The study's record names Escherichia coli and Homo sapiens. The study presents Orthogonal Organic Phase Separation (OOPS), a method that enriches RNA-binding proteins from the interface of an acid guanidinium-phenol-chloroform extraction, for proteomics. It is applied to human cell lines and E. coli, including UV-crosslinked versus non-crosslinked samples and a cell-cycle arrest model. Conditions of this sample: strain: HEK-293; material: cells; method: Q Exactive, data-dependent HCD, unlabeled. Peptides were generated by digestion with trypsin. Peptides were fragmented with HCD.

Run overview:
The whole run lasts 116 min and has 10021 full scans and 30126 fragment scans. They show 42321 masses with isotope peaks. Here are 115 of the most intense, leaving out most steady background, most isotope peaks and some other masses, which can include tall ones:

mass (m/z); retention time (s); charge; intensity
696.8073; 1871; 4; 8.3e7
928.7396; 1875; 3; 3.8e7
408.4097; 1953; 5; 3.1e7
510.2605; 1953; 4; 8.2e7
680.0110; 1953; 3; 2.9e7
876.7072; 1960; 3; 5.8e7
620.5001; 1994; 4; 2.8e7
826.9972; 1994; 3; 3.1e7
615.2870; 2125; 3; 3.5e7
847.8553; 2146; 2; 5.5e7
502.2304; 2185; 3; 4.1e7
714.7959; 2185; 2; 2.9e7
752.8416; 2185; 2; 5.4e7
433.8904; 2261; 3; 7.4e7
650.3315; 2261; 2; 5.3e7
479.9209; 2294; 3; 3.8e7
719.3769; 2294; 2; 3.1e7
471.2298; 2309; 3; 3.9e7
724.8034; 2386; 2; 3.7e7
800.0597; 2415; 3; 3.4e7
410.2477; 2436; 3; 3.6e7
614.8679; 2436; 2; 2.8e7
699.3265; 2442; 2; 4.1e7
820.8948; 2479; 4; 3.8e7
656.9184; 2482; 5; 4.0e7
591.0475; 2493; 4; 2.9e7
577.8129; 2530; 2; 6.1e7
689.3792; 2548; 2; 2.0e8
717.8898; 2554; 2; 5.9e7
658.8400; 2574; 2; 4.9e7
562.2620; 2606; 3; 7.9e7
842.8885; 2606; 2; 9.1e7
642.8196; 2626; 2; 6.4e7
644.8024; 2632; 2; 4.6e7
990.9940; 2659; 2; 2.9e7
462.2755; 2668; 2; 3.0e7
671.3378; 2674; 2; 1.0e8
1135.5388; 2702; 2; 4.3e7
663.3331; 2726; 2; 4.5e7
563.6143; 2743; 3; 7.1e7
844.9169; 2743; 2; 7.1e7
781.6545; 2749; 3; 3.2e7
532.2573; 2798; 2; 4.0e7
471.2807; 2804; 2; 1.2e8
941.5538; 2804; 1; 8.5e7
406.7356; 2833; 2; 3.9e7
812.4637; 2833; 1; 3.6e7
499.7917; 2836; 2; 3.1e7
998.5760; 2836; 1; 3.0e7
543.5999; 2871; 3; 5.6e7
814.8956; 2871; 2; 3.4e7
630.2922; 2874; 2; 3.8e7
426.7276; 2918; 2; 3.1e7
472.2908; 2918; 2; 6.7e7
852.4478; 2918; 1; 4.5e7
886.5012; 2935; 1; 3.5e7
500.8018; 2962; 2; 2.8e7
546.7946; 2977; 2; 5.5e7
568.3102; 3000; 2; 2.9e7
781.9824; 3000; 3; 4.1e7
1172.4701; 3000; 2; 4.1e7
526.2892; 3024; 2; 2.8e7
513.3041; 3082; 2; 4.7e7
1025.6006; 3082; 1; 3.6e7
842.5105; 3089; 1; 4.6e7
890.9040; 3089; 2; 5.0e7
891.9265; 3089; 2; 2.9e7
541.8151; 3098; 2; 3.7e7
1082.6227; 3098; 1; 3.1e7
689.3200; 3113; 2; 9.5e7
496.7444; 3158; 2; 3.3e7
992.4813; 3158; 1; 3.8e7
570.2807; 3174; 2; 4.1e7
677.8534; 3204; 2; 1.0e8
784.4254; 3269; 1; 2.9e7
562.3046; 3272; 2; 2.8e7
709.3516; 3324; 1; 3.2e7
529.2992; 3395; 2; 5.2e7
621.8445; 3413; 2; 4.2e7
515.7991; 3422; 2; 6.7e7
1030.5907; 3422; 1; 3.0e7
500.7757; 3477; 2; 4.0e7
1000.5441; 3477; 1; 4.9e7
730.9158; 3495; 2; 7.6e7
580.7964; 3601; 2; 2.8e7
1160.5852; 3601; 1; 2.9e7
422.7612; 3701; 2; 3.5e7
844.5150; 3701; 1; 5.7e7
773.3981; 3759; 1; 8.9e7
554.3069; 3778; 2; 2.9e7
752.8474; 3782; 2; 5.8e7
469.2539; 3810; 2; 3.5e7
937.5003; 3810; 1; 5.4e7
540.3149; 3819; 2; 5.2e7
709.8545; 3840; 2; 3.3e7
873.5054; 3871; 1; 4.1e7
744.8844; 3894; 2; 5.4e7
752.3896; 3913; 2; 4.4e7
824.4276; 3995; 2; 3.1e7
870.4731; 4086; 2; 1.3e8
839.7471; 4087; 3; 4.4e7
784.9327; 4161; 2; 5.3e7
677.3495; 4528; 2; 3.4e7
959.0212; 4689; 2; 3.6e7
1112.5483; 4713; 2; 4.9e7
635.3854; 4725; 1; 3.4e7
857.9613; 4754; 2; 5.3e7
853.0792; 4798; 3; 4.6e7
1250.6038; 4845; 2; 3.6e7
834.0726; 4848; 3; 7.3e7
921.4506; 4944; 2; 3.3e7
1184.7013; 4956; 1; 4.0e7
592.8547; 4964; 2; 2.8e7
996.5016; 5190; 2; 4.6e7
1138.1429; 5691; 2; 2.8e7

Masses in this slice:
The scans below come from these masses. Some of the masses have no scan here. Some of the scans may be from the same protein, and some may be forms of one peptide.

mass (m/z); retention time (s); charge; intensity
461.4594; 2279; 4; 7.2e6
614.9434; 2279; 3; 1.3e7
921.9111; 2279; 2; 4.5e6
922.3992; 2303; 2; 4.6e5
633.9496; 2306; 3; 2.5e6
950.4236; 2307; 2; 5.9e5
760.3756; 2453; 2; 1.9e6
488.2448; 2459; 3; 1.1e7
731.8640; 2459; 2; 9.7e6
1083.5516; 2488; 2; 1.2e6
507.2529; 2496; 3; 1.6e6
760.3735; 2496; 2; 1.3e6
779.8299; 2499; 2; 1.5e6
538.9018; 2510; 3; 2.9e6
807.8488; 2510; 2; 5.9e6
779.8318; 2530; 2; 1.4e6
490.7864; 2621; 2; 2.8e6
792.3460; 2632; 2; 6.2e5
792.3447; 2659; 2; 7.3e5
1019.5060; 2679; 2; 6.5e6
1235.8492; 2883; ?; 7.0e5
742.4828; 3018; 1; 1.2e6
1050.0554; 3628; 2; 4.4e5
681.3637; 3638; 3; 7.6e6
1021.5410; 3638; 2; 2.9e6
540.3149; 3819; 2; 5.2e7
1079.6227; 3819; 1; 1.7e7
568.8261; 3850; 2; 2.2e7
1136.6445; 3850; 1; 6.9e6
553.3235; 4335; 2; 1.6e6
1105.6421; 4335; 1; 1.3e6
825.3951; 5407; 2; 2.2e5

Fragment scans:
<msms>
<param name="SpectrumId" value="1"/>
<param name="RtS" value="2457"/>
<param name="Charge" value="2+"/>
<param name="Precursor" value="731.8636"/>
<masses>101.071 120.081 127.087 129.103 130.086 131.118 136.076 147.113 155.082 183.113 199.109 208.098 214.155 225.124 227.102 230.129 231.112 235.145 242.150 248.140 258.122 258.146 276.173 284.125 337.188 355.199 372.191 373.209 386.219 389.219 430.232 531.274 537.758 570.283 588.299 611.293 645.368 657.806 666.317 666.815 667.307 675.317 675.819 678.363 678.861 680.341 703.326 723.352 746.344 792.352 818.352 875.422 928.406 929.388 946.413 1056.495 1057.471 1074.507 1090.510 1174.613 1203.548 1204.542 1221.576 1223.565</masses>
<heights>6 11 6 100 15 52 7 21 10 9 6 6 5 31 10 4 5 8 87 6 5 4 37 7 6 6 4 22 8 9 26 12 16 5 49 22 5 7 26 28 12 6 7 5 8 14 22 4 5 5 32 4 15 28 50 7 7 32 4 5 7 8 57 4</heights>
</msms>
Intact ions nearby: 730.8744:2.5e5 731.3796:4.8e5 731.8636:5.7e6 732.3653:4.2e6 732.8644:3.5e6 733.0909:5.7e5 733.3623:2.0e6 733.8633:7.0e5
Proposed peptide: IQFKQDDGTGPEK (0.99)
Protein: Far upstream element-binding protein 2 (KHSRP, Q92945, Homo sapiens)
Fragment matches: 147.113 is y1, 373.209 is y3, 430.232 is y4, 531.274 is y5, 588.299 is y6, 703.326 is y7, 818.352 is y8, 946.413 is y9, 1074.507 is y10, 537.758 is y10 2+, 1221.576 is y11, 611.293 is y11 2+, 675.317 is y12 2+, 242.150 is b2, 389.219 is b3, 645.368 is b5, 875.422 is b7, 1090.510 is b10, 129.103 is y1-H2O, 130.086 is y1-NH3, 258.146 is y2-H2O, 355.199 is y3-H2O, 570.283 is y6-H2O, 928.406 is y9-H2O, 929.388 is y9-NH3, 1056.495 is y10-H2O, 1057.471 is y10-NH3, 1204.542 is y11-NH3, 666.317 is y12-H2O 2+, 666.815 is y12-NH3 2+, 225.124 is b2-NH3, 372.191 is b3-NH3, 214.155 is a2, 723.352 is prec-NH3 2+, 127.087 is internal-GP-CO, 155.082 is internal-GP, 199.109 is internal-PE-CO, 227.102 is internal-PE, 276.173 is internal-FK, 284.125 is internal-GPE, 101.071 is Imm-Q, 120.081 is Imm-F, 675.819 is y12 2+ isotope

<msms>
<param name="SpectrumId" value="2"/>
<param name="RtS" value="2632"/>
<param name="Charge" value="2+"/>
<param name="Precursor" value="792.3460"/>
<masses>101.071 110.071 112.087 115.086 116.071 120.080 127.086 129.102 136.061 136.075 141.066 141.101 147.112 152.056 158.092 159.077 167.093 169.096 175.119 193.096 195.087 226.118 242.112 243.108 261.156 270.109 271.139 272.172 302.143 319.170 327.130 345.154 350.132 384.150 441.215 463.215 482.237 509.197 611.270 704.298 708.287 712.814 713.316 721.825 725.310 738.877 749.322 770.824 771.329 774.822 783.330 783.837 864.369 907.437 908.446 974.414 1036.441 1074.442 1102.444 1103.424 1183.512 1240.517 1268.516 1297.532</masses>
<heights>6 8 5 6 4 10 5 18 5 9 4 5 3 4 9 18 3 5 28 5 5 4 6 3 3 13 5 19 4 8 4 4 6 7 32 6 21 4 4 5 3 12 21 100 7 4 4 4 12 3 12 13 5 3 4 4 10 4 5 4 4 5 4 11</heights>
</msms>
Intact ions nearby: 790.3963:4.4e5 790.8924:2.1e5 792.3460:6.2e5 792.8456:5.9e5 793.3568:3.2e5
Proposed peptide: (+26.02)-DQGGFGDRNEYGSR (0.90)
Protein: Far upstream element-binding protein 2 (KHSRP, Q92945, Homo sapiens)
Fragment matches: 175.119 is y1, 319.170 is y3, 482.237 is y4, 611.270 is y5, 725.310 is y6, 441.215 is y7 2+, 721.825 is y13 2+, 270.109 is b2, 327.130 is b3, 384.150 is b4, 1102.444 is b10, 158.092 is y1-NH3, 302.143 is y3-NH3, 708.287 is y6-NH3, 1036.441 is y9-NH3, 1183.512 is y10-NH3, 1240.517 is y11-NH3, 1297.532 is y12-NH3, 712.814 is y13-H2O 2+, 713.316 is y13-NH3 2+, 242.112 is a2, 783.330 is prec-H2O 2+, 783.837 is prec-NH3 2+, 243.108 is internal-QGG, 350.132 is internal-EYG, 101.071 is Imm-Q, 112.087 is Imm-R-NH3, 120.080 is Imm-F, 136.075 is Imm-Y

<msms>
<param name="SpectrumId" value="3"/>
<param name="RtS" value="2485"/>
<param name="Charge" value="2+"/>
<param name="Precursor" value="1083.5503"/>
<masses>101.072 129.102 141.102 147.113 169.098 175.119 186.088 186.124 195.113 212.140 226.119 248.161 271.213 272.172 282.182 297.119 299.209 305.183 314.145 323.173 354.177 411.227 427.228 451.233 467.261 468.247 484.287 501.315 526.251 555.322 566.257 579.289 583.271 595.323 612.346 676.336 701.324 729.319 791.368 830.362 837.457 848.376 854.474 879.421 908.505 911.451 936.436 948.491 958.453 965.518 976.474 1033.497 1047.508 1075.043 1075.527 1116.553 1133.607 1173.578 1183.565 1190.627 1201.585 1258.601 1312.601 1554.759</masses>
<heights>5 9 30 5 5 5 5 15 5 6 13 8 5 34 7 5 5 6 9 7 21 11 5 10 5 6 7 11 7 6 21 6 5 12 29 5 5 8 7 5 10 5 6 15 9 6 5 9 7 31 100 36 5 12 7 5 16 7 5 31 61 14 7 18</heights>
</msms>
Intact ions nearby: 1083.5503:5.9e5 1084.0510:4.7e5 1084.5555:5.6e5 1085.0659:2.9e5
Proposed peptide: (+57.02)-KIGQQPQQPGAPPQQDYTK (0.65); K(+57.02)IGQQPQQPGAPPQQDYTK (0.25)
Positional isomers that this scan does not fully resolve.
Protein: Far upstream element-binding protein 2 (KHSRP, Q92945, Homo sapiens)
Fragment matches for the first candidate: 147.113 is y1, 248.161 is y2, 411.227 is y3, 526.251 is y4, 879.421 is y7, 976.474 is y8, 1047.508 is y9, 1201.585 is y11, 1554.759 is y14, 186.124 is b1, 299.209 is b2, 484.287 is b4, 612.346 is b5, 837.457 is b7, 965.518 is b8, 1190.627 is b11, 129.102 is y1-H2O, 1183.565 is y11-H2O, 282.182 is b2-NH3, 467.261 is b4-NH3, 595.323 is b5-NH3, 948.491 is b8-NH3, 271.213 is a2, 1075.043 is prec-NH3 2+, 141.102 is internal-AP-CO, 169.098 is internal-AP, 186.088 is internal-GQ, 195.113 is internal-PP, 226.119 is internal-QP, 314.145 is internal-GQQ, 323.173 is internal-PPQ, 354.177 is internal-QQP, 427.228 is internal-IGQQ, 451.233 is internal-PQQP, 566.257 is internal-PPQQD, 579.289 is internal-PQQPGA, 729.319 is internal-PPQQDY, 101.072 is Imm-Q

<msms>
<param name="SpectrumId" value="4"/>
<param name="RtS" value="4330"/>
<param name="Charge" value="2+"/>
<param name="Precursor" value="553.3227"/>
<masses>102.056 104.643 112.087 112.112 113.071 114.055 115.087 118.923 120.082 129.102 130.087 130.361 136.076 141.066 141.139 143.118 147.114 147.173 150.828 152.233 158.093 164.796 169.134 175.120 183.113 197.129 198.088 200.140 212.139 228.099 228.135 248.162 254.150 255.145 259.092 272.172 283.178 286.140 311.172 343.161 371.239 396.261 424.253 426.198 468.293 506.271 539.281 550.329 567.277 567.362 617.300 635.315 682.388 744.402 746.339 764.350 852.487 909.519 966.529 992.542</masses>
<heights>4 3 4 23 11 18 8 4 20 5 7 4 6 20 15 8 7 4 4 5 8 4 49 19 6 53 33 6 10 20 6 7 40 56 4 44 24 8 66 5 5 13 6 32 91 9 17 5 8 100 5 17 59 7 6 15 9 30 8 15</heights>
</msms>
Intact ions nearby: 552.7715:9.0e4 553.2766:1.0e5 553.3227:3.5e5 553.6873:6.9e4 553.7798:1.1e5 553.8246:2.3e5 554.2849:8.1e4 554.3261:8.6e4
Proposed peptide: (+26.02)-IGGGIDVPVPR (0.90)
Protein: Far upstream element-binding protein 2 (KHSRP, Q92945, Homo sapiens)
Fragment matches: 175.120 is y1, 272.172 is y2, 371.239 is y3, 468.293 is y4, 567.362 is y5, 682.388 is y6, 852.487 is y8, 909.519 is y9, 966.529 is y10, 197.129 is b2, 254.150 is b3, 311.172 is b4, 424.253 is b5, 539.281 is b6, 158.093 is y1-NH3, 255.145 is y2-NH3, 550.329 is y5-NH3, 112.112 is a1, 169.134 is a2, 283.178 is a4, 396.261 is a5, 228.135 is internal-GGI, 286.140 is internal-GID, 343.161 is internal-GGID, 112.087 is Imm-R-NH3

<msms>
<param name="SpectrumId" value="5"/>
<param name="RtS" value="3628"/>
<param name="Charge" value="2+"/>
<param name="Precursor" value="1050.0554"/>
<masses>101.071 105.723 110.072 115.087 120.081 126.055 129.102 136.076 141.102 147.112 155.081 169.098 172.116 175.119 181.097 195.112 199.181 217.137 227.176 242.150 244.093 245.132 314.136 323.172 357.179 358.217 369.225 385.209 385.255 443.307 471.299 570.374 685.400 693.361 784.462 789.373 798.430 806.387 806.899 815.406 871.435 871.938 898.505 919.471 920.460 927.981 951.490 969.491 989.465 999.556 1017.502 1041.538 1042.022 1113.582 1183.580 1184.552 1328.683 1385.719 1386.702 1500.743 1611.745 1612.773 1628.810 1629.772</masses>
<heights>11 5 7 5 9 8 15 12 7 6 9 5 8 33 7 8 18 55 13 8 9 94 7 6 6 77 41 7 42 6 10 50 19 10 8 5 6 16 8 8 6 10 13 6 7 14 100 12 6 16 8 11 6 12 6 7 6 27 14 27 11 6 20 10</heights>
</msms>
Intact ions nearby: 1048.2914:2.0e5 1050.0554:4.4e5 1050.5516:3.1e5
Proposed peptide: MILIQDGSQNTNVDK(+57.02)PLR (0.90)
Protein: Far upstream element-binding protein 2 (KHSRP, Q92945, Homo sapiens)
Fragment matches: 175.119 is y1, 385.255 is y3, 570.374 is y4, 685.400 is y5, 784.462 is y6, 898.505 is y7, 999.556 is y8, 1113.582 is y9, 1328.683 is y11, 1385.719 is y12, 693.361 is y12 2+, 1500.743 is y13, 1628.810 is y14, 871.435 is y15 2+, 927.981 is y16 2+, 245.132 is b2, 358.217 is b3, 471.299 is b4, 1611.745 is y14-NH3, 806.387 is y14-NH3 2+, 919.471 is y16-NH3 2+, 1183.580 is b11-H2O, 1184.552 is b11-NH3, 217.137 is a2, 443.307 is a4, 1041.538 is prec-NH3 2+, 199.181 is internal-IL-CO, 227.176 is internal-IL, 242.150 is internal-IQ, 244.093 is internal-QD, 357.179 is internal-IQD, 101.071 is Imm-Q, 871.938 is y15 2+ isotope

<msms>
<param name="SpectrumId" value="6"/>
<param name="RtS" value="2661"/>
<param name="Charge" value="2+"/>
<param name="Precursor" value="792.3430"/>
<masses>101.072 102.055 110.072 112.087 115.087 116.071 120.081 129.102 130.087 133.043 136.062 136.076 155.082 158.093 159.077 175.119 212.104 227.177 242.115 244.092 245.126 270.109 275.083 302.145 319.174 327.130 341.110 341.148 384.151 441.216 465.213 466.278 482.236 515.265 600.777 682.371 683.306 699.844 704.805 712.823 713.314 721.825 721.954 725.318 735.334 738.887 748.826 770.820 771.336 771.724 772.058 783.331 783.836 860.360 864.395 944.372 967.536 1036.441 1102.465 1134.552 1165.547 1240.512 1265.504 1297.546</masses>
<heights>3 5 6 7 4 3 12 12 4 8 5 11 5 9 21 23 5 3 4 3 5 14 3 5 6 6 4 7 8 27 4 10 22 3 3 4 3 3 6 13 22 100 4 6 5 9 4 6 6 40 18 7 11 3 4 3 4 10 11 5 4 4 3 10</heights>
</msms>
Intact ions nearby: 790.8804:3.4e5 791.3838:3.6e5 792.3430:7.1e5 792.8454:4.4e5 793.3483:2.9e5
The same precursor as scan 2 and at about the same time. The peaks in common include scan 2's b4, b10, y1, y3, y4, y6, y7 2+ and y13 2+.
Proposed peptide: (+26.02)-DQGGFGDRNEYGSR (0.90)
Protein: Far upstream element-binding protein 2 (KHSRP, Q92945, Homo sapiens)
Fragment matches: 175.119 is y1, 319.174 is y3, 482.236 is y4, 725.318 is y6, 441.216 is y7 2+, 600.777 is y10 2+, 721.825 is y13 2+, 270.109 is b2, 327.130 is b3, 384.151 is b4, 1102.465 is b10, 158.093 is y1-NH3, 245.126 is y2-NH3, 302.145 is y3-NH3, 465.213 is y4-NH3, 864.395 is y7-NH3, 1036.441 is y9-NH3, 1297.546 is y12-NH3, 712.823 is y13-H2O 2+, 713.314 is y13-NH3 2+, 242.115 is a2, 783.331 is prec-H2O 2+, 783.836 is prec-NH3 2+, 244.092 is internal-NE, 101.072 is Imm-Q, 102.055 is Imm-E, 112.087 is Imm-R-NH3, 120.081 is Imm-F, 136.076 is Imm-Y

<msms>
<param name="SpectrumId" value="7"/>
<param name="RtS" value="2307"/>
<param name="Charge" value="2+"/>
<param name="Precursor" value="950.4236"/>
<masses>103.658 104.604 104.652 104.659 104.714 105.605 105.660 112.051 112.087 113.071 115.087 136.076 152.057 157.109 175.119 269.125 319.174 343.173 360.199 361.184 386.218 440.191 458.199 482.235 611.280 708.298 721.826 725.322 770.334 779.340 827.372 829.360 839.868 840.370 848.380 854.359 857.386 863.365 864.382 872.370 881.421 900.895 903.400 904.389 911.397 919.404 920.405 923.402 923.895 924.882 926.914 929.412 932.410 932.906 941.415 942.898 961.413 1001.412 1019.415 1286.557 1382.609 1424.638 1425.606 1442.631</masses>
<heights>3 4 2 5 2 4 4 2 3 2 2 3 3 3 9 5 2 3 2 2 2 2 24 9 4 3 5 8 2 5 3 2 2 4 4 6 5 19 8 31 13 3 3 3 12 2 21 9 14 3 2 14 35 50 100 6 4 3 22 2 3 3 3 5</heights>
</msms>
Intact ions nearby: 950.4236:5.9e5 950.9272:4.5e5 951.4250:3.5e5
Against scan 2, this peptide measures about 316.16 Da heavier. The peaks in common include scan 2's y1, y3, y4, y5, y6 and y13 2+.
Proposed peptide: (+57.02)-ERDQGGFGDRNEYGSR (0.75); E(+57.02)RDQGGFGDRNEYGSR (0.10)
Positional isomers that this scan does not fully resolve.
Protein: Far upstream element-binding protein 2 (KHSRP, Q92945, Homo sapiens)
Fragment matches for the first candidate: 175.119 is y1, 319.174 is y3, 482.235 is y4, 611.280 is y5, 725.322 is y6, 881.421 is y7, 1442.631 is y13, 721.826 is y13 2+, 779.340 is y14 2+, 857.386 is y15 2+, 343.173 is b2, 458.199 is b3, 904.389 is b8, 1019.415 is b9, 863.365 is b15 2+, 157.109 is y1-H2O, 708.298 is y6-NH3, 1424.638 is y13-H2O, 1425.606 is y13-NH3, 770.334 is y14-H2O 2+, 848.380 is y15-H2O 2+, 440.191 is b3-H2O, 829.360 is b7-H2O, 1001.412 is b9-H2O, 854.359 is b15-H2O 2+, 941.415 is prec-H2O 2+, 112.087 is Imm-R-NH3, 136.076 is Imm-Y

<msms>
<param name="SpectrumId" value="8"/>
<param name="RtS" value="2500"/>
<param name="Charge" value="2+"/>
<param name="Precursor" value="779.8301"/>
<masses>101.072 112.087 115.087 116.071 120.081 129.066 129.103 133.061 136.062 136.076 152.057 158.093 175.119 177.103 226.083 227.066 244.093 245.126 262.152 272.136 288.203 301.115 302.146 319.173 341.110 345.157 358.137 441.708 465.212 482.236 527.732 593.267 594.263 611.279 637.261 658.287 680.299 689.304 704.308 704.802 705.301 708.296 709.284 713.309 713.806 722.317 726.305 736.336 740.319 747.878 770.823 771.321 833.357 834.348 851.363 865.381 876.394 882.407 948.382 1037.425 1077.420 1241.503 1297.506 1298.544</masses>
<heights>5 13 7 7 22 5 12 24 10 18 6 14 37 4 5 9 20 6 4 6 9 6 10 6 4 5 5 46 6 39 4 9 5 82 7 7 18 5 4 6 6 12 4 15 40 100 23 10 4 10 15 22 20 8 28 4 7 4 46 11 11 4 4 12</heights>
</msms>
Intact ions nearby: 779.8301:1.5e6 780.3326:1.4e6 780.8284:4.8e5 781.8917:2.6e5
Against scan 6, this peptide measures about 25.03 Da lighter. The peaks in common include that scan's y1, y3 and y4. Moved by the same mass: scan 6's b10 to 1077.420.
Proposed peptide: DQGGFGDRN(+0.98)EYGSR (0.99)
Protein: Far upstream element-binding protein 2 (KHSRP, Q92945, Homo sapiens)
Fragment matches: 175.119 is y1, 262.152 is y2, 319.173 is y3, 482.236 is y4, 611.279 is y5, 726.305 is y6, 882.407 is y7, 441.708 is y7 2+, 527.732 is y9 2+, 658.287 is y12 2+, 722.317 is y13 2+, 244.093 is b2, 301.115 is b3, 358.137 is b4, 833.357 is b8, 948.382 is b9, 1077.420 is b10, 1297.506 is b12, 158.093 is y1-NH3, 245.126 is y2-NH3, 302.146 is y3-NH3, 465.212 is y4-NH3, 593.267 is y5-H2O, 708.296 is y6-H2O, 709.284 is y6-NH3, 865.381 is y7-NH3, 1037.425 is y9-NH3, 1298.544 is y12-NH3, 713.309 is y13-H2O 2+, 713.806 is y13-NH3 2+, 226.083 is b2-H2O, 227.066 is b2-NH3, 341.110 is b4-NH3, 770.823 is prec-H2O 2+, 771.321 is prec-NH3 2+, 272.136 is internal-DR, 101.072 is Imm-Q, 112.087 is Imm-R-NH3, 120.081 is Imm-F, 136.076 is Imm-Y

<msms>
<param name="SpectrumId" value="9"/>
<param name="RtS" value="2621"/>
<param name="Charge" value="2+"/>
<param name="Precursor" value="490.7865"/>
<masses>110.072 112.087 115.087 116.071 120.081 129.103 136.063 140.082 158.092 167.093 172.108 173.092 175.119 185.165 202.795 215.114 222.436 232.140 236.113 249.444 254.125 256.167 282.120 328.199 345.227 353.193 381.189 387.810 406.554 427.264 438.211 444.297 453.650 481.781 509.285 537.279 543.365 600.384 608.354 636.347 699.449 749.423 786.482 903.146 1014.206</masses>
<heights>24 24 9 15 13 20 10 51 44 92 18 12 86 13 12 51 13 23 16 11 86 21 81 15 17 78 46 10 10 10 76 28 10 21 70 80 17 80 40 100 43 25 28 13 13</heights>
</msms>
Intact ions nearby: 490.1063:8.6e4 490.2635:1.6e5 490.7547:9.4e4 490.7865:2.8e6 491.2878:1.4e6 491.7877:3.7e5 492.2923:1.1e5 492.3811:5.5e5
Proposed peptide: (+57.02)-HSVGVVIGR (0.85)
Protein: Far upstream element-binding protein 2 (KHSRP, Q92945, Homo sapiens)
Fragment matches: 175.119 is y1, 232.140 is y2, 345.227 is y3, 444.297 is y4, 543.365 is y5, 600.384 is y6, 699.449 is y7, 786.482 is y8, 282.120 is b2, 381.189 is b3, 438.211 is b4, 537.279 is b5, 636.347 is b6, 158.092 is y1-NH3, 215.114 is y2-NH3, 328.199 is y3-NH3, 427.264 is y4-NH3, 167.093 is a1, 254.125 is a2, 353.193 is a3, 509.285 is a5, 608.354 is a6, 481.781 is prec-H2O 2+, 256.167 is internal-VGV, 110.072 is Imm-H, 112.087 is Imm-R-NH3

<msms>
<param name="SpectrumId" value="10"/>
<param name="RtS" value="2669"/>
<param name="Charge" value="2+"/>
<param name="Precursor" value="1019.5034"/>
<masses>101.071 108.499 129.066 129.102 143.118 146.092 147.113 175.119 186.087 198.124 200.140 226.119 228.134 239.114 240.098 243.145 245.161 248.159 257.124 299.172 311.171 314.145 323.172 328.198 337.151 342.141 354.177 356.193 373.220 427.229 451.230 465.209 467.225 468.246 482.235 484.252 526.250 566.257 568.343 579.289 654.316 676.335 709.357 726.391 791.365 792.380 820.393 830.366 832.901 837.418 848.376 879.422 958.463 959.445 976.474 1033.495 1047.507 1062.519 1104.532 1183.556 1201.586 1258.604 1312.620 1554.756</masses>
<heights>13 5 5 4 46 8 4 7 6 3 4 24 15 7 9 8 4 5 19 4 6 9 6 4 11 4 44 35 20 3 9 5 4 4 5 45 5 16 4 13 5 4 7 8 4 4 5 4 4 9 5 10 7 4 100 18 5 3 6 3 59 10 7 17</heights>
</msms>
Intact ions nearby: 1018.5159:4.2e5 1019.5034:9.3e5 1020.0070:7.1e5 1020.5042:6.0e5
Proposed peptide: (+57.02)-IGQQPQQPGAPPQQDYTK (0.75)
Protein: Far upstream element-binding protein 2 (KHSRP, Q92945, Homo sapiens), if the peptide is right
Fragment matches: 147.113 is y1, 248.159 is y2, 526.250 is y4, 654.316 is y5, 879.422 is y7, 976.474 is y8, 1047.507 is y9, 1104.532 is y10, 1201.586 is y11, 1554.756 is y14, 228.134 is b2, 356.193 is b3, 484.252 is b4, 709.357 is b6, 837.418 is b7, 129.102 is y1-H2O, 958.463 is y8-H2O, 959.445 is y8-NH3, 1312.620 is y12-NH3, 832.901 is y15-H2O 2+, 467.225 is b4-NH3, 820.393 is b7-NH3, 143.118 is a1, 200.140 is a2, 328.198 is a3, 129.066 is internal-GA, 186.087 is internal-GQ, 198.124 is internal-QP-CO, 226.119 is internal-QP, 257.124 is internal-QQ, 314.145 is internal-GQQ, 323.172 is internal-PPQ, 354.177 is internal-QQP, 451.230 is internal-PQQP, 482.235 is internal-QQPQ, 566.257 is internal-PPQQD, 579.289 is internal-PQQPGA, 101.071 is Imm-Q

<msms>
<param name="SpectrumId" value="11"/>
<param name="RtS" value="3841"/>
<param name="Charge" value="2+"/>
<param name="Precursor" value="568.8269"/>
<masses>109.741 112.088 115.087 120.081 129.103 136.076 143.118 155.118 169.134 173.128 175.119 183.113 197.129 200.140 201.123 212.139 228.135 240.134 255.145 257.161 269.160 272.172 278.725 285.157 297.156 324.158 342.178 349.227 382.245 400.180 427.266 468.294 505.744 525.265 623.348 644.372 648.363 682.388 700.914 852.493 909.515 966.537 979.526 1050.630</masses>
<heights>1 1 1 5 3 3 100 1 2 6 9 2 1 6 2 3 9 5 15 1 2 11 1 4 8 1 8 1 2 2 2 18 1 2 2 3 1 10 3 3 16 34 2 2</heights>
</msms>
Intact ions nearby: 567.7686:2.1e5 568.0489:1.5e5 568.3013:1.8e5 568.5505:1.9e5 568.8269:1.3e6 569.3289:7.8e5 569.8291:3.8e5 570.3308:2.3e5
Compared with scan 4, this peptide measures about 31.01 Da heavier. The peaks in common include scan 4's y1, y2, y4, y6, y8, y9 and y10. Shifted by that mass: scan 4's b2 to 228.135, b3 to 285.157, b4 to 342.178.
Proposed peptide: (+57.02)-IGGGIDVPVPR (0.85)
Protein: Far upstream element-binding protein 2 (KHSRP, Q92945, Homo sapiens)
Fragment matches: 175.119 is y1, 272.172 is y2, 468.294 is y4, 682.388 is y6, 852.493 is y8, 909.515 is y9, 966.537 is y10, 228.135 is b2, 285.157 is b3, 342.178 is b4, 255.145 is y2-NH3, 143.118 is a1, 200.140 is a2, 257.161 is a3, 169.134 is internal-VP-CO, 197.129 is internal-VP, 112.088 is Imm-R-NH3

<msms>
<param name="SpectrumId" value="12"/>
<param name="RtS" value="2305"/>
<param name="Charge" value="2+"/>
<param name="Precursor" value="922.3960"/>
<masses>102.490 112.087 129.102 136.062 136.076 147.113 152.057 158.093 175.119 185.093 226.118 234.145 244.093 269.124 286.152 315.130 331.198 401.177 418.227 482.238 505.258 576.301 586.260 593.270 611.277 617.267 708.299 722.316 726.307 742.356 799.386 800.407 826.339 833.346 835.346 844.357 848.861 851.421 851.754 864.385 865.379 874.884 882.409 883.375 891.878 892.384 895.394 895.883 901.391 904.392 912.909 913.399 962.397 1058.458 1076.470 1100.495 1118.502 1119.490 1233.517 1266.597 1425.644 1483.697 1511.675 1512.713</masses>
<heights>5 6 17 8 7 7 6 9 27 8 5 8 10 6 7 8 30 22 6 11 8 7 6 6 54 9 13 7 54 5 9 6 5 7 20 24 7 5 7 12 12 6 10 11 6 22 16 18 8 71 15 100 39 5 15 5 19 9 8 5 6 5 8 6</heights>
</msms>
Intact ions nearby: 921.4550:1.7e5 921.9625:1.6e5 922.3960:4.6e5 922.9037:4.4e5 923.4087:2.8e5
Compared with scan 8, this peptide measures about 285.13 Da heavier. Shared peaks include that scan's y1, y4, y5, y6, y7 and y13 2+. Moved by the same mass: scan 8's b3 to 586.260 (b5 here), b8 to 1118.502 (b10 here), b9 to 1233.517 (b11 here).
Proposed peptide: ERDQGGFGDRN(+0.98)EYGSR (0.99)
Protein: Far upstream element-binding protein 2 (KHSRP, Q92945, Homo sapiens)
Fragment matches: 175.119 is y1, 482.238 is y4, 611.277 is y5, 726.307 is y6, 882.409 is y7, 722.316 is y13 2+, 286.152 is b2, 401.177 is b3, 586.260 is b5, 962.397 is b9, 1118.502 is b10, 1233.517 is b11, 617.267 is b11 2+, 835.346 is b15 2+, 158.093 is y1-NH3, 593.270 is y5-H2O, 708.299 is y6-H2O, 865.379 is y7-NH3, 269.124 is b2-NH3, 1100.495 is b10-H2O, 826.339 is b15-H2O 2+, 913.399 is prec-H2O 2+, 244.093 is internal-DQ, 112.087 is Imm-R-NH3, 136.076 is Imm-Y

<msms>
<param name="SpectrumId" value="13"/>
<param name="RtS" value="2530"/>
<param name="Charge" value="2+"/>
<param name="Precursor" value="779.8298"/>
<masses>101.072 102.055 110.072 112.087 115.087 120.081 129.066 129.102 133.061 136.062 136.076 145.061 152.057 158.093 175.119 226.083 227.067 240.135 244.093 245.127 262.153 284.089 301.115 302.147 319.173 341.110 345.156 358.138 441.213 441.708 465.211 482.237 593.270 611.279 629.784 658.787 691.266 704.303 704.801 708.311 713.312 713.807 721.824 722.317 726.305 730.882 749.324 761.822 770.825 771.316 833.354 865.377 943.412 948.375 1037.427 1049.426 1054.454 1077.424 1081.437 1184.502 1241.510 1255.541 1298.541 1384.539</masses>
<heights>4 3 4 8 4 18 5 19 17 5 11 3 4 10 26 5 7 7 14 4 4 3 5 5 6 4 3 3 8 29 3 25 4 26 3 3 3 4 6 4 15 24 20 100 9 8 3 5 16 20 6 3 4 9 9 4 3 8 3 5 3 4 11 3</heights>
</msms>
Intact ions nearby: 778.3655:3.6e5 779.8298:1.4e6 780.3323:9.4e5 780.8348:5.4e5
Same precursor as scan 8 and at about the same time. Recurring here: that scan's y1, y2, y3, y4, y5, y6, y7 2+ and y13 2+.
Proposed peptide: DQGGFGDRN(+0.98)EYGSR (0.99)
Protein: Far upstream element-binding protein 2 (KHSRP, Q92945, Homo sapiens)
Fragment matches: 175.119 is y1, 262.153 is y2, 319.173 is y3, 482.237 is y4, 611.279 is y5, 726.305 is y6, 441.708 is y7 2+, 1054.454 is y9, 629.784 is y11 2+, 722.317 is y13 2+, 244.093 is b2, 301.115 is b3, 358.138 is b4, 833.354 is b8, 948.375 is b9, 1077.424 is b10, 1384.539 is b13, 158.093 is y1-NH3, 245.127 is y2-NH3, 302.147 is y3-NH3, 465.211 is y4-NH3, 593.270 is y5-H2O, 865.377 is y7-NH3, 1037.427 is y9-NH3, 1184.502 is y10-NH3, 1241.510 is y11-NH3, 1298.541 is y12-NH3, 713.312 is y13-H2O 2+, 713.807 is y13-NH3 2+, 226.083 is b2-H2O, 227.067 is b2-NH3, 284.089 is b3-NH3, 341.110 is b4-NH3, 1049.426 is a10, 770.825 is prec-H2O 2+, 771.316 is prec-NH3 2+, 145.061 is internal-GS, 101.072 is Imm-Q, 102.055 is Imm-E, 112.087 is Imm-R-NH3, 120.081 is Imm-F, 136.076 is Imm-Y

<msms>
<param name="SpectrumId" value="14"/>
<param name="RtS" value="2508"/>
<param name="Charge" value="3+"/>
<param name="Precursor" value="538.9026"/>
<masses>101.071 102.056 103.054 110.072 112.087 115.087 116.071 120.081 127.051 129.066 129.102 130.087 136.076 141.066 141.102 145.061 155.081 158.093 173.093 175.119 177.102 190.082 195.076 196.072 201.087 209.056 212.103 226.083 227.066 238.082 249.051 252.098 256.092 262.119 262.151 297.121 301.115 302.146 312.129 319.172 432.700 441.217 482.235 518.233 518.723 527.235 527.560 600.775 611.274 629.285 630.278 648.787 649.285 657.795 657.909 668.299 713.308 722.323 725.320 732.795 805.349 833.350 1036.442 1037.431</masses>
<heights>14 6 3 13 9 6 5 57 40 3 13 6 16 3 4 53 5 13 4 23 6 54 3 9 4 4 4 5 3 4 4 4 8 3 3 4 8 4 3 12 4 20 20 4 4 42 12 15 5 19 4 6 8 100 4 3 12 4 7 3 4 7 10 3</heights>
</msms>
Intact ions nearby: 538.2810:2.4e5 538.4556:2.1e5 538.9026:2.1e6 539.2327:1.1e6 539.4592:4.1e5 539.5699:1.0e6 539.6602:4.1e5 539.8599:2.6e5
Relative to scan 2, the neutral mass is about 31.01 Da heavier. Shared peaks include that scan's y1, y3, y4, y5, y6 and y7 2+. Shifted by that mass: scan 2's b2 to 301.115.
Proposed peptide: (+57.02)-DQGGFGDRNEYGSR (0.70)
Protein: Far upstream element-binding protein 2 (KHSRP, Q92945, Homo sapiens), if the peptide is right
Fragment matches: 175.119 is y1, 262.151 is y2, 319.172 is y3, 482.235 is y4, 611.274 is y5, 725.320 is y6, 441.217 is y7 2+, 527.235 is y9 2+, 600.775 is y10 2+, 629.285 is y11 2+, 657.795 is y12 2+, 301.115 is b2, 158.093 is y1-NH3, 302.146 is y3-NH3, 432.700 is y7-NH3 2+, 1036.442 is y9-NH3, 518.233 is y9-H2O 2+, 518.723 is y9-NH3 2+, 648.787 is y12-H2O 2+, 649.285 is y12-NH3 2+, 713.308 is y13-NH3 2+, 145.061 is a1, 262.119 is internal-GGF, 101.071 is Imm-Q, 102.056 is Imm-E, 112.087 is Imm-R-NH3, 120.081 is Imm-F, 136.076 is Imm-Y

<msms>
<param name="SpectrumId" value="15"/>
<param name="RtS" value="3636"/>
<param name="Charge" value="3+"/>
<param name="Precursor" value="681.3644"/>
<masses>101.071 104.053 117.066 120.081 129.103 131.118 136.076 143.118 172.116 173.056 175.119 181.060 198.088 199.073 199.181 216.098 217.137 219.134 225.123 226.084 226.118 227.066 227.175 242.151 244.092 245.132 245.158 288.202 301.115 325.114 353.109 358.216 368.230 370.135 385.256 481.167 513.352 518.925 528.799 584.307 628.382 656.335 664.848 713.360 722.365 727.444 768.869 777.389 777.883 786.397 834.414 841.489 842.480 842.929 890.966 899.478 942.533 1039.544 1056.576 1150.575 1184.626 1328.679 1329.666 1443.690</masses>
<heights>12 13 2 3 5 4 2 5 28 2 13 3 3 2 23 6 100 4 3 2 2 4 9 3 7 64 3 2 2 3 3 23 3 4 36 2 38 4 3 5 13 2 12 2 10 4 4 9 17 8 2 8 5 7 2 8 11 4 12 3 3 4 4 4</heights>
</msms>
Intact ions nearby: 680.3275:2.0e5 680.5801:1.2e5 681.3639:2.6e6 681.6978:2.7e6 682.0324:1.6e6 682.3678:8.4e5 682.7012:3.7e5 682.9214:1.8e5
Relative to scan 5, the neutral mass is about 57.02 Da lighter. Shared peaks include that scan's b2, b3, y1 and y3. Moved by the same mass: scan 5's y4 to 513.352, y5 to 628.382, y6 to 727.444, y7 to 841.489, y8 to 942.533.
Proposed peptide: MILIQDGSQNTNVDKPLR (0.99)
Protein: Far upstream element-binding protein 2 (KHSRP, Q92945, Homo sapiens)
Fragment matches: 175.119 is y1, 288.202 is y2, 385.256 is y3, 513.352 is y4, 628.382 is y5, 727.444 is y6, 841.489 is y7, 942.533 is y8, 1056.576 is y9, 528.799 is y9 2+, 1184.626 is y10, 1328.679 is y12, 664.848 is y12 2+, 1443.690 is y13, 722.365 is y13 2+, 786.397 is y14 2+, 842.929 is y15 2+, 899.478 is y16 2+, 245.132 is b2, 358.216 is b3, 368.230 is y3-NH3, 1039.544 is y9-NH3, 584.307 is y10-NH3 2+, 656.335 is y12-NH3 2+, 713.360 is y13-H2O 2+, 777.389 is y14-H2O 2+, 777.883 is y14-NH3 2+, 834.414 is y15-NH3 2+, 890.966 is y16-NH3 2+, 217.137 is a2, 173.056 is internal-DG, 198.088 is internal-SQ-H2O, 199.181 is internal-IL-CO, 216.098 is internal-SQ, 227.175 is internal-IL, 242.151 is internal-IQ, 244.092 is internal-QD, 301.115 is internal-QDG, 101.071 is Imm-Q, 104.053 is Imm-M

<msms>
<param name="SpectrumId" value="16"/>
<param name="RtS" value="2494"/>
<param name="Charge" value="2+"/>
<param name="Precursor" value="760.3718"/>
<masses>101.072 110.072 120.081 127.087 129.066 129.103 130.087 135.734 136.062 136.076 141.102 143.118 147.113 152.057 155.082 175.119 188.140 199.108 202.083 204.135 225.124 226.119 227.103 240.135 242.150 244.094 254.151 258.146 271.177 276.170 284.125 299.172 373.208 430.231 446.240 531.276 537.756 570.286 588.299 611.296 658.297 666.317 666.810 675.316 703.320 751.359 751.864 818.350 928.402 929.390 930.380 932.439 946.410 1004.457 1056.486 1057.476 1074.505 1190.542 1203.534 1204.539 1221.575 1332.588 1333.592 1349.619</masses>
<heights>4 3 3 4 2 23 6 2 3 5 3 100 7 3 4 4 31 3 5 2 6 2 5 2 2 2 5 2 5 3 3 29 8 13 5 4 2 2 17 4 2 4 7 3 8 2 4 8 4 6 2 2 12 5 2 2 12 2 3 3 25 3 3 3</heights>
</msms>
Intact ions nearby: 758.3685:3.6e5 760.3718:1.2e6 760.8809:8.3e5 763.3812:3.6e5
Compared with scan 1, the neutral mass is about 57.02 Da heavier. The peaks in common include scan 1's y7, y8, y9, y10, y10 2+, y11, y11 2+ and y12 2+. Shifted by that mass: that scan's b2 to 299.172, b3 to 446.240, b7 to 932.439.
Proposed peptide: (+57.02)-IQFKQDDGTGPEK (0.85)
Protein: Far upstream element-binding protein 2 (KHSRP, Q92945, Homo sapiens)
Fragment matches: 147.113 is y1, 373.208 is y3, 430.231 is y4, 531.276 is y5, 588.299 is y6, 703.320 is y7, 818.350 is y8, 946.410 is y9, 1074.505 is y10, 537.756 is y10 2+, 1221.575 is y11, 611.296 is y11 2+, 1349.619 is y12, 675.316 is y12 2+, 299.172 is b2, 446.240 is b3, 932.439 is b7, 129.103 is y1-H2O, 130.087 is y1-NH3, 258.146 is y2-H2O, 570.286 is y6-H2O, 928.402 is y9-H2O, 929.390 is y9-NH3, 1056.486 is y10-H2O, 1057.476 is y10-NH3, 1204.539 is y11-NH3, 666.317 is y12-H2O 2+, 666.810 is y12-NH3 2+, 143.118 is a1, 271.177 is a2, 751.359 is prec-H2O 2+, 751.864 is prec-NH3 2+, 127.087 is internal-GP-CO, 155.082 is internal-GP, 199.108 is internal-PE-CO, 227.103 is internal-PE, 244.094 is internal-QD, 276.170 is internal-FK, 284.125 is internal-GPE, 101.072 is Imm-Q, 120.081 is Imm-F

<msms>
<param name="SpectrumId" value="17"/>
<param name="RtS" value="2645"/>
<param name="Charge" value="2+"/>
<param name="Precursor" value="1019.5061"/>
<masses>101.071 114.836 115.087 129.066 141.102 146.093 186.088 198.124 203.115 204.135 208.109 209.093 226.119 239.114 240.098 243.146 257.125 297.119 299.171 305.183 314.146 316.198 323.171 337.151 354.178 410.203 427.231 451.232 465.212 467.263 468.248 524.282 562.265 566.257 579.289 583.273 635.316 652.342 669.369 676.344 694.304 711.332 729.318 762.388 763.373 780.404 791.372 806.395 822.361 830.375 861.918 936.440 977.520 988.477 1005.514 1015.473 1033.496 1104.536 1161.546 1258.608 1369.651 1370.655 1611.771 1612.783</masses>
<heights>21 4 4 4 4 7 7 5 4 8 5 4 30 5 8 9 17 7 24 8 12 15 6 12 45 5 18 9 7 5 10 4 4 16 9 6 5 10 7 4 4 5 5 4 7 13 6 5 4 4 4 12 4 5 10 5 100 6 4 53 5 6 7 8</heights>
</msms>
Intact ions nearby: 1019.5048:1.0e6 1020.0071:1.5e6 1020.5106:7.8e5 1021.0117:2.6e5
Proposed peptide: not identified

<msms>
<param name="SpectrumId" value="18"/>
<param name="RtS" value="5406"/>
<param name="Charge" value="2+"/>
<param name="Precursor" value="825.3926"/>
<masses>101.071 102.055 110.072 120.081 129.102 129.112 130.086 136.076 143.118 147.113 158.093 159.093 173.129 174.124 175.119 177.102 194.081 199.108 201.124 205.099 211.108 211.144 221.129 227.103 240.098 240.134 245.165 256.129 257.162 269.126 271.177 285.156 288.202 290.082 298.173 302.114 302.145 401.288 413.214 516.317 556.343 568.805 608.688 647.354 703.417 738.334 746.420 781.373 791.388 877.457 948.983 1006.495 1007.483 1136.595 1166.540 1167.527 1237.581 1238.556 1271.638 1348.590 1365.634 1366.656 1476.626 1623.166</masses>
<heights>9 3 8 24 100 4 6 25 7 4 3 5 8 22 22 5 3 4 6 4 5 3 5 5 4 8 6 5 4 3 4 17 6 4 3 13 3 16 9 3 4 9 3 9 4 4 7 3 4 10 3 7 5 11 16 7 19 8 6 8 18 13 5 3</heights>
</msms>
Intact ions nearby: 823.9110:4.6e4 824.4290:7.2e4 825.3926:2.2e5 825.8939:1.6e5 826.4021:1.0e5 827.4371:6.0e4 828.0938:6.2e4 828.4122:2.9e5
Proposed peptide: (+57.02)-VQQAC(+57.02)EMVMDILR (0.70)
Protein: Far upstream element-binding protein 2 (KHSRP, Q92945, Homo sapiens), if the peptide is right
Fragment matches: 175.119 is y1, 288.202 is y2, 401.288 is y3, 516.317 is y4, 647.354 is y5, 746.420 is y6, 877.457 is y7, 1006.495 is y8, 1166.540 is y9, 1237.581 is y10, 1365.634 is y11, 285.156 is b2, 413.214 is b3, 158.093 is y1-NH3, 271.177 is y2-NH3, 1348.590 is y11-NH3, 738.334 is y12-H2O 2+, 129.102 is a1, 257.162 is a2, 290.082 is internal-C(+57.02)E, 101.071 is Imm-Q, 102.055 is Imm-E, 129.112 is Imm-R

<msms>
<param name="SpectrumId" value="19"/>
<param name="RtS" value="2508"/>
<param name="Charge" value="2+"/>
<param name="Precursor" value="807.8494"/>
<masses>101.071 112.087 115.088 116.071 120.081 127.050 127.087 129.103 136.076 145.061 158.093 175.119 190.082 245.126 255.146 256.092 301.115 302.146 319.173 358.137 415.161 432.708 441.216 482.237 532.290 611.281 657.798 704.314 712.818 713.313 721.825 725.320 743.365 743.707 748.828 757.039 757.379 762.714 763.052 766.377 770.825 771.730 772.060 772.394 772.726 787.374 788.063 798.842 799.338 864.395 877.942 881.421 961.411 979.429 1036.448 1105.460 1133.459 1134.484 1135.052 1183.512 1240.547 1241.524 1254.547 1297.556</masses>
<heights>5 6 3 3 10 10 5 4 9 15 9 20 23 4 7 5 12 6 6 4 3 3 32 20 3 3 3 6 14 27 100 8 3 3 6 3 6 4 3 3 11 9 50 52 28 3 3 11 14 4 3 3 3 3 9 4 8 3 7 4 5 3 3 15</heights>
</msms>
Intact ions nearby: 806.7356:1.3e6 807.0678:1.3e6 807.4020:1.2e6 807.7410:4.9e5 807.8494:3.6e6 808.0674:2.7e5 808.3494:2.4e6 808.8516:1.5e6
Against scan 2, this peptide measures about 31.01 Da heavier. Recurring here: that scan's y1, y3, y4, y5, y6, y7 2+ and y13 2+. Moved by the same mass: scan 2's b2 to 301.115, b3 to 358.137, b4 to 415.161, b10 to 1133.459.
Proposed peptide: (+57.02)-DQGGFGDRNEYGSR (0.85)
Protein: Far upstream element-binding protein 2 (KHSRP, Q92945, Homo sapiens)
Fragment matches: 175.119 is y1, 319.173 is y3, 482.237 is y4, 611.281 is y5, 725.320 is y6, 881.421 is y7, 441.216 is y7 2+, 657.798 is y12 2+, 721.825 is y13 2+, 301.115 is b2, 358.137 is b3, 415.161 is b4, 1133.459 is b10, 158.093 is y1-NH3, 245.126 is y2-NH3, 302.146 is y3-NH3, 864.395 is y7-NH3, 432.708 is y7-NH3 2+, 979.429 is y8-NH3, 1036.448 is y9-NH3, 1183.512 is y10-NH3, 1240.547 is y11-NH3, 1297.556 is y12-NH3, 712.818 is y13-H2O 2+, 713.313 is y13-NH3 2+, 145.061 is a1, 1105.460 is a10, 798.842 is prec-H2O 2+, 799.338 is prec-NH3 2+, 101.071 is Imm-Q, 112.087 is Imm-R-NH3, 120.081 is Imm-F, 136.076 is Imm-Y

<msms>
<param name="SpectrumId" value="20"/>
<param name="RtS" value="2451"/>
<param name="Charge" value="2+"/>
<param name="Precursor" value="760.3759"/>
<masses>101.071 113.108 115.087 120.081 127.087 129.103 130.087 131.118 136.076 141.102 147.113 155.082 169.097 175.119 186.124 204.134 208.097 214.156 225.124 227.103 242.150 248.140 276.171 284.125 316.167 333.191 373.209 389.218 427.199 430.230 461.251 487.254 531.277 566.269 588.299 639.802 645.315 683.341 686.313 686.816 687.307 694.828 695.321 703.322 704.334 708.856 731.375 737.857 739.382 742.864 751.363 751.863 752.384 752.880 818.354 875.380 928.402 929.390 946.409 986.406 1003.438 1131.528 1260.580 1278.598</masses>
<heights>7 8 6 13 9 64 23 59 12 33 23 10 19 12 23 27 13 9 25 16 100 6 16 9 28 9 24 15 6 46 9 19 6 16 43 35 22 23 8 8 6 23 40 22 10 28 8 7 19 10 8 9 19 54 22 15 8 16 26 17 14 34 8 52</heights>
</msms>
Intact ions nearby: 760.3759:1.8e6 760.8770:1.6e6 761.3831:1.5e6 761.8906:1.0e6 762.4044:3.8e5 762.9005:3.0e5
Same precursor as scan 16. A modification may sit on another residue here, which would move the fragments between the two sites. The peaks in common include scan 16's y1, y3, y4, y5, y6, y7, y8 and y9.
Proposed peptide: IQFK(+57.02)QDDGTGPEK (0.75)
Protein: Far upstream element-binding protein 2 (KHSRP, Q92945, Homo sapiens), if the peptide is right
Fragment matches: 147.113 is y1, 373.209 is y3, 430.230 is y4, 531.277 is y5, 588.299 is y6, 703.322 is y7, 818.354 is y8, 946.409 is y9, 1131.528 is y10, 566.269 is y10 2+, 1278.598 is y11, 639.802 is y11 2+, 242.150 is b2, 389.218 is b3, 129.103 is y1-H2O, 130.087 is y1-NH3, 928.402 is y9-H2O, 929.390 is y9-NH3, 1260.580 is y11-H2O, 694.828 is y12-H2O 2+, 695.321 is y12-NH3 2+, 225.124 is b2-NH3, 214.156 is a2, 751.363 is prec-H2O 2+, 751.863 is prec-NH3 2+, 127.087 is internal-GP-CO, 155.082 is internal-GP, 227.103 is internal-PE, 284.125 is internal-GPE, 333.191 is internal-FK(+57.02), 461.251 is internal-QFK(+57.02), 101.071 is Imm-Q, 120.081 is Imm-F

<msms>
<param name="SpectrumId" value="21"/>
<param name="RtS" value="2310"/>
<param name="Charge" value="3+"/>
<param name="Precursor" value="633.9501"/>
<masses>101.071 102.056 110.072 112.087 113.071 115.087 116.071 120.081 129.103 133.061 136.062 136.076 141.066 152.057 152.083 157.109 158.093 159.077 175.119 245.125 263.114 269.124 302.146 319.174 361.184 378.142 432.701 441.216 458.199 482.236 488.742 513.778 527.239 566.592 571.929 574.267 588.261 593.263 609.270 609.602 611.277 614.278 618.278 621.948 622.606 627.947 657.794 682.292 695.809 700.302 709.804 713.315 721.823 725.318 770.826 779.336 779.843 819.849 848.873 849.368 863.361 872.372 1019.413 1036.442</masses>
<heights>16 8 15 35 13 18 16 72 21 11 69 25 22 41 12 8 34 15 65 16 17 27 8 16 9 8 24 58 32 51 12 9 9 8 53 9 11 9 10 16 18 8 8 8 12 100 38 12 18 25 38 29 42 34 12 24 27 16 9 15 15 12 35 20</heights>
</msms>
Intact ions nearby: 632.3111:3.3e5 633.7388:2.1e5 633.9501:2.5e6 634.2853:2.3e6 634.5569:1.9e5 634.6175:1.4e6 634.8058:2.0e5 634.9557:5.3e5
Against scan 12, this peptide measures about 56.05 Da heavier. The peaks in common include that scan's y1, y4 and y5. Shifted by that mass, divided by the ion's charge: that scan's b15 2+ to 863.361.
Proposed peptide: (+57.02)-ERDQGGFGDRNEYGSR (0.55); E(+57.02)RDQGGFGDRNEYGSR (0.15)
Positional isomers that this scan does not fully resolve.
Protein: Far upstream element-binding protein 2 (KHSRP, Q92945, Homo sapiens), if the peptide is right
Fragment matches for the first candidate: 175.119 is y1, 319.174 is y3, 482.236 is y4, 611.277 is y5, 725.318 is y6, 441.216 is y7 2+, 527.239 is y9 2+, 657.794 is y12 2+, 721.823 is y13 2+, 779.336 is y14 2+, 571.929 is y15 3+, 458.199 is b3, 700.302 is b6, 1019.413 is b9, 588.261 is b10 2+, 709.804 is b12 2+, 819.849 is b14 2+, 863.361 is b15 2+, 157.109 is y1-H2O, 158.093 is y1-NH3, 245.125 is y2-NH3, 302.146 is y3-NH3, 593.263 is y5-H2O, 432.701 is y7-NH3 2+, 1036.442 is y9-NH3, 713.315 is y13-NH3 2+, 770.826 is y14-NH3 2+, 848.873 is y15-NH3 2+, 682.292 is b6-H2O, 159.077 is a1, 627.947 is prec-H2O 3+, 101.071 is Imm-Q, 102.056 is Imm-E, 112.087 is Imm-R-NH3, 120.081 is Imm-F, 136.076 is Imm-Y, 779.843 is y14 2+ isotope, 849.368 is y15-NH3 2+ isotope

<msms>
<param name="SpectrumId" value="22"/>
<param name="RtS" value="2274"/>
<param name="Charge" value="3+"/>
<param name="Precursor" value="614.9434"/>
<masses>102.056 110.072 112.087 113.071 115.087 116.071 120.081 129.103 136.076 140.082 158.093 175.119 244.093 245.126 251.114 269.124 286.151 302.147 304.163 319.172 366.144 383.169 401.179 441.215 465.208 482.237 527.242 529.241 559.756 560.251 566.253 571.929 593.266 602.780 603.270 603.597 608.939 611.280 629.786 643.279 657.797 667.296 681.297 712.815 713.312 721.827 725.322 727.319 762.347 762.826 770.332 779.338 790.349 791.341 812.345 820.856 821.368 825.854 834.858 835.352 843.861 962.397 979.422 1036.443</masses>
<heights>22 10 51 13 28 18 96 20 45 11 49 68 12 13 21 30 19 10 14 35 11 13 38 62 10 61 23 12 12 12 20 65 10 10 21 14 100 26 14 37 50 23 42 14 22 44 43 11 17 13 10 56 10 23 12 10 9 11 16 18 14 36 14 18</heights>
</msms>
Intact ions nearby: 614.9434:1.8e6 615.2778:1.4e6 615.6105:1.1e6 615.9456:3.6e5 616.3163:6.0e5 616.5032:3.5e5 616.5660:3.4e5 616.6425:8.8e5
Relative to scan 12, the neutral mass is about 0.97 Da lighter. The peaks in common include that scan's b2, b3, b9, y1, y4 and y5. Moved by the same mass, divided by the ion's charge: scan 12's b15 2+ to 834.858, y6 to 725.322, y13 2+ to 721.827.
Proposed peptide: ERDQGGFGDRNEYGSR (0.99)
Protein: Far upstream element-binding protein 2 (KHSRP, Q92945, Homo sapiens)
Fragment matches: 175.119 is y1, 319.172 is y3, 482.237 is y4, 611.280 is y5, 725.322 is y6, 441.215 is y7 2+, 527.242 is y9 2+, 657.797 is y12 2+, 721.827 is y13 2+, 779.338 is y14 2+, 571.929 is y15 3+, 286.151 is b2, 401.179 is b3, 529.241 is b4, 643.279 is b6, 790.349 is b7, 962.397 is b9, 559.756 is b10 2+, 681.297 is b12 2+, 762.826 is b13 2+, 791.341 is b14 2+, 834.858 is b15 2+, 158.093 is y1-NH3, 245.126 is y2-NH3, 302.147 is y3-NH3, 465.208 is y4-NH3, 593.266 is y5-H2O, 979.422 is y8-NH3, 1036.443 is y9-NH3, 712.815 is y13-H2O 2+, 713.312 is y13-NH3 2+, 770.332 is y14-H2O 2+, 269.124 is b2-NH3, 383.169 is b3-H2O, 825.854 is b15-H2O 2+, 102.056 is a1, 608.939 is prec-H2O 3+, 244.093 is internal-DQ, 112.087 is Imm-R-NH3, 120.081 is Imm-F, 136.076 is Imm-Y

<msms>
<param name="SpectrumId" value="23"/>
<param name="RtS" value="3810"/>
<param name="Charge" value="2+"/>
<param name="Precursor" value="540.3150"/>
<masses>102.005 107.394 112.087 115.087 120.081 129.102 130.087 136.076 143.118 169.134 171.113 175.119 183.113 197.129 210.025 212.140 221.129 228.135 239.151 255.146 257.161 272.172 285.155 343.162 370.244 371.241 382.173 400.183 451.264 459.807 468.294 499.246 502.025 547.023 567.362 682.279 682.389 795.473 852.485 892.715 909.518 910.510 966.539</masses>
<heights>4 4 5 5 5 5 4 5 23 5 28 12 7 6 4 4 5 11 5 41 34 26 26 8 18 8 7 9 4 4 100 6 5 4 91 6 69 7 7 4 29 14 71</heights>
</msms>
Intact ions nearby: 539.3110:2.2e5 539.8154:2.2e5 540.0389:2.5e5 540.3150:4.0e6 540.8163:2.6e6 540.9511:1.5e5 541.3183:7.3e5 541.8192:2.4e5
Relative to scan 11, this peptide measures about 57.02 Da lighter. The peaks in common include scan 11's y1, y2, y4, y6, y9 and y10. Shifted by that mass: scan 11's b2 to 171.113, b3 to 228.135, b4 to 285.155, y8 to 795.473 (y7 here).
Proposed peptide: IGGGIDVPVPR (0.99)
Protein: Far upstream element-binding protein 2 (KHSRP, Q92945, Homo sapiens)
Fragment matches: 175.119 is y1, 272.172 is y2, 371.241 is y3, 468.294 is y4, 567.362 is y5, 682.389 is y6, 795.473 is y7, 909.518 is y9, 966.539 is y10, 171.113 is b2, 228.135 is b3, 285.155 is b4, 255.146 is y2-NH3, 451.264 is y4-NH3, 143.118 is a2, 257.161 is a4, 169.134 is internal-VP-CO, 197.129 is internal-VP, 343.162 is internal-GGID, 112.087 is Imm-R-NH3

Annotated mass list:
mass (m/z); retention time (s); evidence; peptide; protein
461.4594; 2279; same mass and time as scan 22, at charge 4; ERDQGGFGDRNEYGSR; KHSRP
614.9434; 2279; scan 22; ERDQGGFGDRNEYGSR; KHSRP
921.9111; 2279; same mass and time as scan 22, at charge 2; ERDQGGFGDRNEYGSR; KHSRP
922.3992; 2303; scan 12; ERDQGGFGDRN(+0.98)EYGSR; KHSRP
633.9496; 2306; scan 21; (+57.02)-ERDQGGFGDRNEYGSR (uncertain); KHSRP, if the peptide is right
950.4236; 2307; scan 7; (+57.02)-ERDQGGFGDRNEYGSR (site uncertain); KHSRP
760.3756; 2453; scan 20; IQFK(+57.02)QDDGTGPEK (uncertain); KHSRP, if the peptide is right
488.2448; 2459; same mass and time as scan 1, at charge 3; IQFKQDDGTGPEK; KHSRP
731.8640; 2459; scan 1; IQFKQDDGTGPEK; KHSRP
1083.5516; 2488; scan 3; (+57.02)-KIGQQPQQPGAPPQQDYTK (site uncertain); KHSRP
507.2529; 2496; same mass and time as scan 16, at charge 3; (+57.02)-IQFKQDDGTGPEK; KHSRP
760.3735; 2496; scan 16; (+57.02)-IQFKQDDGTGPEK; KHSRP
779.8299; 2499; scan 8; DQGGFGDRN(+0.98)EYGSR; KHSRP
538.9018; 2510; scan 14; (+57.02)-DQGGFGDRNEYGSR (uncertain); KHSRP, if the peptide is right
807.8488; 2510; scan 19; (+57.02)-DQGGFGDRNEYGSR; KHSRP
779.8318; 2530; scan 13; DQGGFGDRN(+0.98)EYGSR; KHSRP
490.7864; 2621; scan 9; (+57.02)-HSVGVVIGR; KHSRP
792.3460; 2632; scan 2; (+26.02)-DQGGFGDRNEYGSR; KHSRP
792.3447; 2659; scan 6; (+26.02)-DQGGFGDRNEYGSR; KHSRP
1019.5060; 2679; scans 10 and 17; (+57.02)-IGQQPQQPGAPPQQDYTK (uncertain); KHSRP, if the peptide is right
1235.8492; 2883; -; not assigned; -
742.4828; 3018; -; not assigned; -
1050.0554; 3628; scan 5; MILIQDGSQNTNVDK(+57.02)PLR; KHSRP
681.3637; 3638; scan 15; MILIQDGSQNTNVDKPLR; KHSRP
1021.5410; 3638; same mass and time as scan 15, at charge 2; MILIQDGSQNTNVDKPLR; KHSRP
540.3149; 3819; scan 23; IGGGIDVPVPR; KHSRP
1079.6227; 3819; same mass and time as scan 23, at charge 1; IGGGIDVPVPR; KHSRP
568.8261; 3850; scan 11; (+57.02)-IGGGIDVPVPR; KHSRP
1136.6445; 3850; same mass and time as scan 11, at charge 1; (+57.02)-IGGGIDVPVPR; KHSRP
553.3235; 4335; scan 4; (+26.02)-IGGGIDVPVPR; KHSRP
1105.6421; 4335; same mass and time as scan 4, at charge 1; (+26.02)-IGGGIDVPVPR; KHSRP
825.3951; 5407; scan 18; (+57.02)-VQQAC(+57.02)EMVMDILR (uncertain); KHSRP, if the peptide is right

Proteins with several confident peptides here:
- Scans 1, 2, 3, 4, 5, 6, 7, 8, 9, 11, 12, 13, 15, 16, 19, 22 and 23: 7 peptides of Far upstream element-binding protein 2 (KHSRP, Q92945, Homo sapiens). These scans cover residues 267-284, 305-340, 356-368 and 628-646 of its 711 residues. Scans 10, 14, 18, 20 and 21 may belong here too.